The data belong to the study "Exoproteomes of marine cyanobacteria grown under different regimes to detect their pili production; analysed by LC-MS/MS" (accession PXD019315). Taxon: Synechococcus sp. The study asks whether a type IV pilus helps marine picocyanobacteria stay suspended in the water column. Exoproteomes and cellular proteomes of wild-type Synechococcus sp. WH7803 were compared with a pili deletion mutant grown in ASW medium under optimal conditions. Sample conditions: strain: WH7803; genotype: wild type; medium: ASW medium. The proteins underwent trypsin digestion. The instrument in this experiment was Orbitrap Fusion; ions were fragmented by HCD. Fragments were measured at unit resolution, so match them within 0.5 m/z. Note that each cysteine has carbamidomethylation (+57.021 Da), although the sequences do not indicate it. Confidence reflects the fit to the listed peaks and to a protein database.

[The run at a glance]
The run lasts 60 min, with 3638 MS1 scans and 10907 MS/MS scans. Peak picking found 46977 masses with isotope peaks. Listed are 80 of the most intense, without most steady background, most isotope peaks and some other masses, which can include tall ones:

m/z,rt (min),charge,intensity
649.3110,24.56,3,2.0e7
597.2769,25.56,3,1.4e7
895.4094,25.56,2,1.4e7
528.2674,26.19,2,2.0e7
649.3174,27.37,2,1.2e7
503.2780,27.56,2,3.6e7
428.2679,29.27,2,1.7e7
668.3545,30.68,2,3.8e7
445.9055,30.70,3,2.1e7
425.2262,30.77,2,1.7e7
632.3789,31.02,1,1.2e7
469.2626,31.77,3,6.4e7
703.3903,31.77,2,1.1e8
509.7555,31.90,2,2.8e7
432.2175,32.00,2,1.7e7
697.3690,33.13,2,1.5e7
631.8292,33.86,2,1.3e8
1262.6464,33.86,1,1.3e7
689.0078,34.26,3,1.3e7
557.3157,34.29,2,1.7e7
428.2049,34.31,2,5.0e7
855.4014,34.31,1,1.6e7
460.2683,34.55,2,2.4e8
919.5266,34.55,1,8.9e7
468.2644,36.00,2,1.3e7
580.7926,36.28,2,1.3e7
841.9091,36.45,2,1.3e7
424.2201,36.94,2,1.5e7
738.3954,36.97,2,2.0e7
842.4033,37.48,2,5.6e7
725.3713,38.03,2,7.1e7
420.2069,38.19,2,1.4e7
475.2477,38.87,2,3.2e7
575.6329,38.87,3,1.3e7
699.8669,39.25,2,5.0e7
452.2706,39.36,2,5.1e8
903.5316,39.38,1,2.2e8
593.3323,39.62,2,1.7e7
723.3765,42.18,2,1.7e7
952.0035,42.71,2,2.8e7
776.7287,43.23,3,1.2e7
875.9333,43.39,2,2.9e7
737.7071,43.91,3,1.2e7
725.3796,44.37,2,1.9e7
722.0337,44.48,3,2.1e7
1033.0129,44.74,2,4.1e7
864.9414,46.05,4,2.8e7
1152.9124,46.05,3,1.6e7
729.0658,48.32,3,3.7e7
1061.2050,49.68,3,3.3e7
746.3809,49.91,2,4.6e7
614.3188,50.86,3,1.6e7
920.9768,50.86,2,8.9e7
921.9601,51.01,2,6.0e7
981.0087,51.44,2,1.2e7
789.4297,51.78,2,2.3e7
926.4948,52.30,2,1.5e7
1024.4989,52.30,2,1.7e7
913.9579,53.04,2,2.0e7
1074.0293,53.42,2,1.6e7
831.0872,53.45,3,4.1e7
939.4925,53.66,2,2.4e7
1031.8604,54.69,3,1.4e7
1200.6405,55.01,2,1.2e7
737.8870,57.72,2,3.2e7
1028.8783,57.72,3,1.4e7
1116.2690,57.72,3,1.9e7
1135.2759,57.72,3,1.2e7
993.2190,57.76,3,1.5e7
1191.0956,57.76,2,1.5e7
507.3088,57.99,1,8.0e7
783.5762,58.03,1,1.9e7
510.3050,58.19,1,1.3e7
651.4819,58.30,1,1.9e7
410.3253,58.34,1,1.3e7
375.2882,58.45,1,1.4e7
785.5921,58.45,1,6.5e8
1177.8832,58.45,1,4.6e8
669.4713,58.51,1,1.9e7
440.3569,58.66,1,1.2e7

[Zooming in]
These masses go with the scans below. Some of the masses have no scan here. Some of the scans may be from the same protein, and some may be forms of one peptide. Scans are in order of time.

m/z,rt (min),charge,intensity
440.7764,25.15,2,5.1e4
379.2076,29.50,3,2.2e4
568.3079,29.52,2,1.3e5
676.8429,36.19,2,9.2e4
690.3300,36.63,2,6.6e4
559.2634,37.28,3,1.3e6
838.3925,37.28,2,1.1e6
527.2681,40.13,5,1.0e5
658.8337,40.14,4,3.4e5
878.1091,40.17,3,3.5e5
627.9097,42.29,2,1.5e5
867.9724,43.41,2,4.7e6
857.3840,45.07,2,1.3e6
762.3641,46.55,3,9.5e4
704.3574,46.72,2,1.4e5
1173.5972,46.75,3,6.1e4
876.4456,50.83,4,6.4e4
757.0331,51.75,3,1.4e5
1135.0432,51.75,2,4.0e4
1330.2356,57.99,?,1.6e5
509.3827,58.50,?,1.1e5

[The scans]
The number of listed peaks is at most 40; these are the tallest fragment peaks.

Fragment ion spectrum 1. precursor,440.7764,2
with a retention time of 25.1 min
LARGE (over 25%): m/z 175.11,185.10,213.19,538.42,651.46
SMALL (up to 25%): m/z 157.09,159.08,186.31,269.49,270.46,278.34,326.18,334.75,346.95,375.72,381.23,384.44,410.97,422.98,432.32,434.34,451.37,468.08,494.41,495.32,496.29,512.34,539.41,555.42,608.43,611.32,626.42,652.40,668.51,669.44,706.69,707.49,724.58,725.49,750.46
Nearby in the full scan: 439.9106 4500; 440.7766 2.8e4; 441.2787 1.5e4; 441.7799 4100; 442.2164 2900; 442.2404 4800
Ion assignments: 175.11 = y_1 | 555.42 = y_4 | 278.34 = y_4^2 | 668.51 = y_5 | 334.75 = y_5^2 | 384.44 = y_6^2 | 213.19 = b_2 | 326.18 = b_3 | 706.69 = b_6 | 157.09 = y_1-H2O | 451.37 = y_3-NH3 | 750.46 = y_6-NH3 | 185.10 = a_2 | 669.44 = y_5 isotope
Match: LVLSHRR, probability 80%

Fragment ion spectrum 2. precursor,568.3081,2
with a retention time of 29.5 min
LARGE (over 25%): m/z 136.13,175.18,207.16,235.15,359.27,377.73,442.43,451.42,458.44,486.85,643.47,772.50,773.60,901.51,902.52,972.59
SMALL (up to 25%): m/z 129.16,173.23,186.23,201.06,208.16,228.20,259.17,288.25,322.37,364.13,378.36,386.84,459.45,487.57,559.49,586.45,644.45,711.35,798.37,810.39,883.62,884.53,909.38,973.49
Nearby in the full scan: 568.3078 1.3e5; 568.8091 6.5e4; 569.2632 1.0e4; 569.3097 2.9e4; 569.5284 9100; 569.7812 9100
Ion assignments: 175.18 = y_1 | 288.25 = y_2 | 359.27 = y_3 | 458.44 = y_4 | 586.45 = y_5 | 643.47 = y_6 | 322.37 = y_6^2 | 772.50 = y_7 | 386.84 = y_7^2 | 901.51 = y_8 | 451.42 = y_8^2 | 972.59 = y_9 | 486.85 = y_9^2 | 235.15 = b_2 | 364.13 = b_3 | 377.73 = y_7-H2O^2 | 883.62 = y_8-H2O | 207.16 = a_2 | 559.49 = parent-H2O^2 | 459.45 = y_4 isotope | 644.45 = y_6 isotope | 773.60 = y_7 isotope | 902.52 = y_8 isotope | 973.49 = y_9 isotope
Match: YAEEGKVALR, probability 99%

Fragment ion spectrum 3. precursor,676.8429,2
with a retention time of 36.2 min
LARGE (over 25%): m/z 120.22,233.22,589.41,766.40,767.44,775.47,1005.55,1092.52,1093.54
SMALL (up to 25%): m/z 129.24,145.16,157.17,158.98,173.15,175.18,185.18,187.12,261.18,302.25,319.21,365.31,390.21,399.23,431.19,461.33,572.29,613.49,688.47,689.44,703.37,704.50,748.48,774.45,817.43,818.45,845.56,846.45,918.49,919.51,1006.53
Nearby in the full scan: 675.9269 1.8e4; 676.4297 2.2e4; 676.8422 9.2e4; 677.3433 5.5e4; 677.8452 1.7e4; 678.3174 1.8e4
Ion assignments: 175.18 = y_1 | 319.21 = y_3 | 390.21 = y_4 | 461.33 = y_5 | 589.41 = y_6 | 688.47 = y_7 | 817.43 = y_8 | 918.49 = y_9 | 1005.55 = y_10 | 1092.52 = y_11 | 261.18 = b_2 | 157.17 = y_1-H2O | 302.25 = y_3-NH3 | 572.29 = y_6-NH3 | 233.22 = a_2 | 818.45 = y_8 isotope | 1006.53 = y_10 isotope | 1093.54 = y_11 isotope
Match: FLSSTEVQAASGR, probability 99%

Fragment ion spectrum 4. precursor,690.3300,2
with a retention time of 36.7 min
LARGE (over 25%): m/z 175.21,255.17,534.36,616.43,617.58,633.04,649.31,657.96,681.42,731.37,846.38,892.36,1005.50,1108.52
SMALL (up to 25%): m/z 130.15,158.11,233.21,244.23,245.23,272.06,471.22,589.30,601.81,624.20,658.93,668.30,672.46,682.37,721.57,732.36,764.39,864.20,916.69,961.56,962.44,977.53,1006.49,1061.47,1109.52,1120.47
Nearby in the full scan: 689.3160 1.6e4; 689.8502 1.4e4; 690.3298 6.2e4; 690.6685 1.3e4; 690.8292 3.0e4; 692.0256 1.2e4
Ion assignments: 175.21 = y_1 | 616.43 = y_6 | 731.37 = y_7 | 846.38 = y_8 | 961.56 = y_9 | 1108.52 = y_10 | 633.04 = y_11^2 | 272.06 = b_2 | 534.36 = b_4 | 649.31 = b_5 | 764.39 = b_6 | 892.36 = b_8 | 1005.50 = b_9 | 158.11 = y_1-NH3 | 245.23 = y_2-NH3 | 471.22 = y_4-NH3 | 255.17 = b_2-NH3 | 977.53 = a_9 | 244.23 = a_2 or y_2-H2O | 681.42 = parent-H2O^2 | 732.36 = y_7 isotope | 1006.49 = b_9 isotope | 1109.52 = y_10 isotope
Match: DRFDDDGALISR, probability 99%

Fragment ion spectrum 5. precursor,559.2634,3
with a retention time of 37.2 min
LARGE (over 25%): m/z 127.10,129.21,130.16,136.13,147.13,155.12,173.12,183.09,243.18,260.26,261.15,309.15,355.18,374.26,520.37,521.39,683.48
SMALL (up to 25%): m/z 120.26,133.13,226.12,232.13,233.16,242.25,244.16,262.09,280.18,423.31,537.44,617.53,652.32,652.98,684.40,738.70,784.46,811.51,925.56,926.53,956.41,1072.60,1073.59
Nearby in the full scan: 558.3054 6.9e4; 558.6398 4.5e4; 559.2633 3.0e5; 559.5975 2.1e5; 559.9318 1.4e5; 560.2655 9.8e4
Ion assignments: 147.13 = y_1 | 260.26 = y_2 | 423.31 = y_3 | 520.37 = y_4 | 683.48 = y_5 | 811.51 = y_6 | 925.56 = y_7 | 1072.60 = y_8 | 652.32 = y_10^2 | 738.70 = y_12^2 | 129.21 = y_1-H2O | 242.25 = y_2-H2O | 243.18 = y_2-NH3 | 183.09 = b_2-H2O | 355.18 = b_4-H2O | 173.12 = a_2 | 120.26 = F immonium | 136.13 = Y immonium | 521.39 = y_4 isotope | 684.40 = y_5 isotope | 1073.59 = y_8 isotope
Match: EAGDACFNKYPYLK, probability 99%

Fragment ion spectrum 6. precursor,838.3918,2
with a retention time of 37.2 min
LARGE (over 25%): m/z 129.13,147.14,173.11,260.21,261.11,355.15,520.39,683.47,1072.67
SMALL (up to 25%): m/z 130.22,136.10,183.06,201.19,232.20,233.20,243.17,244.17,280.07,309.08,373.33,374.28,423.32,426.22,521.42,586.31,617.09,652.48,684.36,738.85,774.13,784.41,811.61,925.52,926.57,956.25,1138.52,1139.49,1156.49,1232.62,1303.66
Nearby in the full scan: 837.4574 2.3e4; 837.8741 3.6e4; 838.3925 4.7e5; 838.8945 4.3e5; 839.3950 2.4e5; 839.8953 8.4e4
The same neutral mass as scan 5, in a different charge state and at about the same time. The peaks in common include scan 5's y_3, y_4, y_5, y_6, y_7, y_8, y_10^2 and y_12^2.
Ion assignments: 147.14 = y_1 | 260.21 = y_2 | 423.32 = y_3 | 520.39 = y_4 | 683.47 = y_5 | 811.61 = y_6 | 925.52 = y_7 | 1072.67 = y_8 | 1232.62 = y_9 | 617.09 = y_9^2 | 1303.66 = y_10 | 652.48 = y_10^2 | 738.85 = y_12^2 | 774.13 = y_13^2 | 201.19 = b_2 | 373.33 = b_4 | 1156.49 = b_10 | 129.13 = y_1-H2O | 243.17 = y_2-NH3 | 183.06 = b_2-H2O | 355.15 = b_4-H2O | 426.22 = b_5-H2O | 586.31 = b_6-H2O | 1138.52 = b_10-H2O | 173.11 = a_2 | 136.10 = Y immonium | 521.42 = y_4 isotope | 684.36 = y_5 isotope
Match: EAGDACFNKYPYLK, probability 99%

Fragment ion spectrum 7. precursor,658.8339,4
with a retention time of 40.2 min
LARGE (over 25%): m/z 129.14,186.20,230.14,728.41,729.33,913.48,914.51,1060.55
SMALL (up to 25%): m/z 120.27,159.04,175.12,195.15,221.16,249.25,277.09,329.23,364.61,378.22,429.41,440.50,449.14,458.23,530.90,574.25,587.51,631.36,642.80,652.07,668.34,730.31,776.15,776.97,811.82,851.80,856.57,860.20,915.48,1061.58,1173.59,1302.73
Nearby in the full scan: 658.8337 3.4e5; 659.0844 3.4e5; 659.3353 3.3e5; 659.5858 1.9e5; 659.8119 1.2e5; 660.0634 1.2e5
Ion assignments: 175.12 = y_1 | 574.25 = y_4 | 631.36 = y_5 | 728.41 = y_6 | 364.61 = y_6^2 | 856.57 = y_7 | 913.48 = y_8 | 1060.55 = y_9 | 530.90 = y_9^2 | 1173.59 = y_10 | 587.51 = y_10^2 | 1302.73 = y_11 | 652.07 = y_11^2 | 776.15 = y_13^2 | 811.82 = y_14^2 | 860.20 = y_15^2 | 230.14 = b_2 | 329.23 = b_3 | 458.23 = b_4 | 914.51 = b_8 | 642.80 = y_11-H2O^2 | 668.34 = b_6-NH3 | 120.27 = F immonium | 729.33 = y_6 isotope | 915.48 = b_8 isotope | 1061.58 = y_9 isotope
Match: TQVEKVDNPATFELFGKPGHFDR, probability 99%

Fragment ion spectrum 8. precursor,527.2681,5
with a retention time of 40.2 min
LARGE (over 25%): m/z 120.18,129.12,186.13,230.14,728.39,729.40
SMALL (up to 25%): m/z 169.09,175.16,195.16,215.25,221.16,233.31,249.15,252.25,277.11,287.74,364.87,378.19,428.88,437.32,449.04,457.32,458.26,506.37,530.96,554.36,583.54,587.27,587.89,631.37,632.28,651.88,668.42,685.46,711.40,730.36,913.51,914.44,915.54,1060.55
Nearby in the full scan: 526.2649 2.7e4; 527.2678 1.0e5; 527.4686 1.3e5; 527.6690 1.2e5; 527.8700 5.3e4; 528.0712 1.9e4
Same neutral mass as scan 7, in a different charge state and at about the same time. The peaks in common include that scan's y_5, y_6, y_6^2, y_8, y_9, y_9^2, y_10^2 and y_11^2.
Ion assignments: 175.16 = y_1 | 437.32 = y_3 | 287.74 = y_4^2 | 631.37 = y_5 | 728.39 = y_6 | 364.87 = y_6^2 | 428.88 = y_7^2 | 913.51 = y_8 | 457.32 = y_8^2 | 1060.55 = y_9 | 530.96 = y_9^2 | 587.27 = y_10^2 | 651.88 = y_11^2 | 230.14 = b_2 | 685.46 = b_6 | 914.44 = b_8 | 506.37 = b_9^2 | 711.40 = y_6-NH3 | 668.42 = b_6-NH3 | 583.54 = b_11-H2O^2 | 120.18 = F immonium | 729.40 = y_6 isotope | 915.54 = b_8 isotope
Match: TQVEKVDNPATFELFGKPGHFDR, probability 99%

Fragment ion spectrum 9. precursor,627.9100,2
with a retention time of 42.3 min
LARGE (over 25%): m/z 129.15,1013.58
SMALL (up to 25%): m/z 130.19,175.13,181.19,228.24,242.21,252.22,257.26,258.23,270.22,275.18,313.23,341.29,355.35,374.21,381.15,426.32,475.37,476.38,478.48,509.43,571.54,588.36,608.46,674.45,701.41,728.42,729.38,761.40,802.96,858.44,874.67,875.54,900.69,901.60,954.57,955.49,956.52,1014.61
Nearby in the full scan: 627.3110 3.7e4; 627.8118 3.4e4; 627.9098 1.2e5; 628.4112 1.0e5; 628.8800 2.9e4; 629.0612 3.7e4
Ion assignments: 275.18 = y_2 | 374.21 = y_3 | 475.37 = y_4 | 588.36 = y_5 | 701.41 = y_6 | 900.69 = y_8 | 1013.58 = y_9 | 242.21 = b_2 | 355.35 = b_3 | 426.32 = b_4 | 129.15 = y_1-H2O | 257.26 = y_2-H2O | 258.23 = y_2-NH3 | 476.38 = y_4 isotope | 901.60 = y_8 isotope | 1014.61 = y_9 isotope
Match: LKLAQLLTVQK, probability 50%; or IKLAQLLTVQK, probability 50%
From: Large ribosomal subunit protein uL29 (rpmC, A0A2P7EI35, Synechococcus lacustris)

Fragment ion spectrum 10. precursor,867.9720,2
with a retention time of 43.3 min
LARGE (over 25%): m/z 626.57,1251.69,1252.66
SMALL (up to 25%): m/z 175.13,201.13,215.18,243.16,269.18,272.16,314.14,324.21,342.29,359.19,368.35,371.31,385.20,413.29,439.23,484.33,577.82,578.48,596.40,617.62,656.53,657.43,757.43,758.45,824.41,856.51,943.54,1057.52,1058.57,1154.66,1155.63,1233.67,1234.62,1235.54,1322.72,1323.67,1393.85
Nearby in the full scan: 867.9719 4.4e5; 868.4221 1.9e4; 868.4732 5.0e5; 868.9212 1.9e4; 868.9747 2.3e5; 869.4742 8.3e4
Ion assignments: 175.13 = y_1 | 359.19 = y_3 | 656.53 = y_6 | 757.43 = y_7 | 856.51 = y_8 | 943.54 = y_9 | 1057.52 = y_10 | 1154.66 = y_11 | 577.82 = y_11^2 | 1251.69 = y_12 | 626.57 = y_12^2 | 1322.72 = y_13 | 1393.85 = y_14 | 243.16 = b_2 | 342.29 = b_3 | 413.29 = b_4 | 484.33 = b_5 | 1233.67 = y_12-H2O | 1234.62 = y_12-NH3 | 324.21 = b_3-H2O | 215.18 = a_2 | 314.14 = a_3 | 385.20 = a_4 | 657.43 = y_6 isotope | 758.45 = y_7 isotope | 1058.57 = y_10 isotope | 1155.63 = y_11 isotope | 1235.54 = y_12-NH3 isotope | 1252.66 = y_12 isotope | 1323.67 = y_13 isotope
Match: ELVAAPPNSVTPAELAR, probability 99%

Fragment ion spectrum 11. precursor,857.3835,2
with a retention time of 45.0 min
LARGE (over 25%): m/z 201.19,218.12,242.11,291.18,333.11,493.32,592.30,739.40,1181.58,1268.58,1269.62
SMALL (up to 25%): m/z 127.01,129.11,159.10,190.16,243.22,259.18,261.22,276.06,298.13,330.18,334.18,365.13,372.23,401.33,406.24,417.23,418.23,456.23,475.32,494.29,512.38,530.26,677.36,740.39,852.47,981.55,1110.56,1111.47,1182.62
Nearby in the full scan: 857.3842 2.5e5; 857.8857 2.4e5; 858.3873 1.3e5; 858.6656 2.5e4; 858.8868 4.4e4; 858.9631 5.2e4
Ion assignments: 291.18 = y_3 | 406.24 = y_4 | 493.32 = y_5 | 592.30 = y_6 | 739.40 = y_7 | 852.47 = y_8 | 981.55 = y_9 | 1110.56 = y_10 | 1181.58 = y_11 | 1268.58 = y_12 | 218.12 = b_2 | 333.11 = b_3 | 129.11 = y_1-H2O | 475.32 = y_5-H2O | 190.16 = a_2 | 494.29 = y_5 isotope | 740.39 = y_7 isotope | 1111.47 = y_10 isotope | 1182.62 = y_11 isotope | 1269.62 = y_12 isotope
Match: GCDISAEEIFVSDGSK, probability 99%

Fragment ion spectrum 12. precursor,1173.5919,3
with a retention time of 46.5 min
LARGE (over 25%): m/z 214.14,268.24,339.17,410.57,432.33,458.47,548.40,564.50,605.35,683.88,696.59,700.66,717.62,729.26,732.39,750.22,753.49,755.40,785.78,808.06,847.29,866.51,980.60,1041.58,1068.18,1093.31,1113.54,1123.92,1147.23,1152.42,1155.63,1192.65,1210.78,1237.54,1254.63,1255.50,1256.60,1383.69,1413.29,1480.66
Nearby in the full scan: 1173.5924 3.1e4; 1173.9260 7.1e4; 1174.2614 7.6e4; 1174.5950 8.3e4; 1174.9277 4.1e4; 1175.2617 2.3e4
Ion assignments: 458.47 = y_4 | 696.59 = y_6 | 753.49 = y_7 | 866.51 = y_8 | 980.60 = y_9 | 214.14 = b_2 | 1041.58 = b_10 | 1155.63 = b_11 | 1254.63 = b_12 | 732.39 = b_8-H2O | 1383.69 = b_13 or b_26^2 | 1480.66 = b_14 or b_28^2
Match: VNAGHGLTYQNVEPVAAIEGM(+15.99)EELNIGHTIVAR, probability 90%

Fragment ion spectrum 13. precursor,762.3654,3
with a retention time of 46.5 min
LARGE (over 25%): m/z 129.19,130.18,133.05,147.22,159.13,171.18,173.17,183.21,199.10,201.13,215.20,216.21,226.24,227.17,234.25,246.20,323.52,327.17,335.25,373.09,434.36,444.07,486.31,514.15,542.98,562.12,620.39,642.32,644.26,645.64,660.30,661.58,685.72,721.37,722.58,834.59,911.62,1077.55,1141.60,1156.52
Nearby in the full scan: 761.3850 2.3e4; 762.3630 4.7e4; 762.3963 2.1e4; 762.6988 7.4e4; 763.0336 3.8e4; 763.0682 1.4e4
Ion assignments: 147.22 = y_1 | 234.25 = y_2 | 335.25 = y_3 | 434.36 = y_4 | 620.39 = y_6 | 721.37 = y_7 | 834.59 = y_8 | 1141.60 = y_10 | 171.18 = b_2 | 660.30 = b_6 | 129.19 = y_1-H2O | 642.32 = b_6-H2O
Match: VACETVVNTGLCM(+15.99)ITGEVTSK, probability 99%

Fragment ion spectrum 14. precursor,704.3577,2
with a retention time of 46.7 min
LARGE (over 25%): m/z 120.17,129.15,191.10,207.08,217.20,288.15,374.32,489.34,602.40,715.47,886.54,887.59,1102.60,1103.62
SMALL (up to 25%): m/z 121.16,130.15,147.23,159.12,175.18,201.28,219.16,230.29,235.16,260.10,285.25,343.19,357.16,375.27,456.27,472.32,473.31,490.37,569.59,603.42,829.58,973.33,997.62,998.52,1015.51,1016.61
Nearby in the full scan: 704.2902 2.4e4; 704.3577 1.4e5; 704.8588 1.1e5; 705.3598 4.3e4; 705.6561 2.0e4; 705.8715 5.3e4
Ion assignments: 147.23 = y_1 | 260.10 = y_2 | 374.32 = y_3 | 489.34 = y_4 | 602.40 = y_5 | 715.47 = y_6 | 829.58 = y_7 | 886.54 = y_8 | 1015.51 = y_9 | 1102.60 = y_10 | 159.12 = b_2 | 129.15 = y_1-H2O | 472.32 = y_4-NH3 | 997.62 = y_9-H2O | 998.52 = y_9-NH3 | 288.15 = b_3-H2O | 120.17 = F immonium | 490.37 = y_4 isotope | 603.42 = y_5 isotope | 887.59 = y_8 isotope | 1016.61 = y_9 isotope | 1103.62 = y_10 isotope
Match: ASFSEGNLLDNLK, probability 99%

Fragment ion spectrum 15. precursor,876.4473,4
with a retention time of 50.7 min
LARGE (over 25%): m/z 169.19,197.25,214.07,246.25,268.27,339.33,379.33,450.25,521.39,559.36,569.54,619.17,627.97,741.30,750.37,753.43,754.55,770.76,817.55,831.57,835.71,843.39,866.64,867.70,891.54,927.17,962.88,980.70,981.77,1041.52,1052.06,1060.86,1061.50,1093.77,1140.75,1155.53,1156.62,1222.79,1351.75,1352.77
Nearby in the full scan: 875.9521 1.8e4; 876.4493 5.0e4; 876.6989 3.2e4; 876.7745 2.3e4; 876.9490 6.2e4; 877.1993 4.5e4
Compared with scan 12, this peptide measures about 15.99 Da lighter. The peaks in common include scan 12's b_2, b_10, b_11, y_7, y_8 and y_9.
Ion assignments: 246.25 = y_2 | 559.36 = y_5 | 753.43 = y_7 | 866.64 = y_8 | 980.70 = y_9 | 1093.77 = y_10 | 1222.79 = y_11 | 1351.75 = y_12 | 770.76 = y_14^2 | 891.54 = y_16^2 | 927.17 = y_17^2 | 962.88 = y_18^2 | 1060.86 = y_20^2 | 214.07 = b_2 | 750.37 = b_8 | 1041.52 = b_10 | 521.39 = b_10^2 | 1155.53 = b_11 | 627.97 = b_12^2 | 754.55 = y_7 isotope | 981.77 = y_9 isotope | 1352.77 = y_12 isotope
Match: VNAGHGLTYQNVEPVAAIEGMEELNIGHTIVAR, probability 99%

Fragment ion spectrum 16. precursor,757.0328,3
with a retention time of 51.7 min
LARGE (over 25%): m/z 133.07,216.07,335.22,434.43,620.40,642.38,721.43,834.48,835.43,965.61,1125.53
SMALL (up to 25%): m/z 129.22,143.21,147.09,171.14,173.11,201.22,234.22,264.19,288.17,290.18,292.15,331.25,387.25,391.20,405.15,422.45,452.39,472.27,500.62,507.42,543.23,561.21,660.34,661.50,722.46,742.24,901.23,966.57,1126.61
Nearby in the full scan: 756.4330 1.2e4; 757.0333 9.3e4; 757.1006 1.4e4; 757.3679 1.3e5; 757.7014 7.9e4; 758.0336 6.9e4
Relative to scan 13, the neutral mass is about 16.00 Da lighter. Shared peaks include scan 13's b_6, y_1, y_2, y_3, y_4, y_6, y_7 and y_8. Shifted by that mass: that scan's y_10 to 1125.53.
Ion assignments: 147.09 = y_1 | 234.22 = y_2 | 335.22 = y_3 | 434.43 = y_4 | 620.40 = y_6 | 721.43 = y_7 | 834.48 = y_8 | 965.61 = y_9 | 1125.53 = y_10 | 171.14 = b_2 | 331.25 = b_3 | 561.21 = b_5 | 660.34 = b_6 | 129.22 = y_1-H2O | 543.23 = b_5-H2O | 642.38 = b_6-H2O | 507.42 = b_10-H2O^2 | 143.21 = a_2 | 722.46 = y_7 isotope | 835.43 = y_8 isotope | 966.57 = y_9 isotope
Match: VACETVVNTGLCMITGEVTSK, probability 99%

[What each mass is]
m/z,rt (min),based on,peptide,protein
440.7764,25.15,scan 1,LVLSHRR (uncertain),-
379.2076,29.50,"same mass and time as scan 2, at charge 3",YAEEGKVALR,-
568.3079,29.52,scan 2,YAEEGKVALR,-
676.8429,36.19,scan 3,FLSSTEVQAASGR,-
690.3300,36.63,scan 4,DRFDDDGALISR,-
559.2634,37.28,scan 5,EAGDACFNKYPYLK,-
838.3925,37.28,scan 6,EAGDACFNKYPYLK,-
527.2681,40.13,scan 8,TQVEKVDNPATFELFGKPGHFDR,-
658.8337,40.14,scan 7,TQVEKVDNPATFELFGKPGHFDR,-
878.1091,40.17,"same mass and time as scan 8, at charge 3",TQVEKVDNPATFELFGKPGHFDR,-
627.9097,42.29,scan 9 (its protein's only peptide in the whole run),LKLAQLLTVQK (I or L uncertain),rpmC (rests on one peptide)
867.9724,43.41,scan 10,ELVAAPPNSVTPAELAR,-
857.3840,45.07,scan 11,GCDISAEEIFVSDGSK,-
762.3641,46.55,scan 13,VACETVVNTGLCM(+15.99)ITGEVTSK,-
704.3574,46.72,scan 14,ASFSEGNLLDNLK,-
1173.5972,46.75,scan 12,VNAGHGLTYQNVEPVAAIEGM(+15.99)EELNIGHTIVAR,-
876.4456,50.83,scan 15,VNAGHGLTYQNVEPVAAIEGMEELNIGHTIVAR,-
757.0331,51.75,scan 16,VACETVVNTGLCMITGEVTSK,-
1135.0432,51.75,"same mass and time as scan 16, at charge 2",VACETVVNTGLCMITGEVTSK,-
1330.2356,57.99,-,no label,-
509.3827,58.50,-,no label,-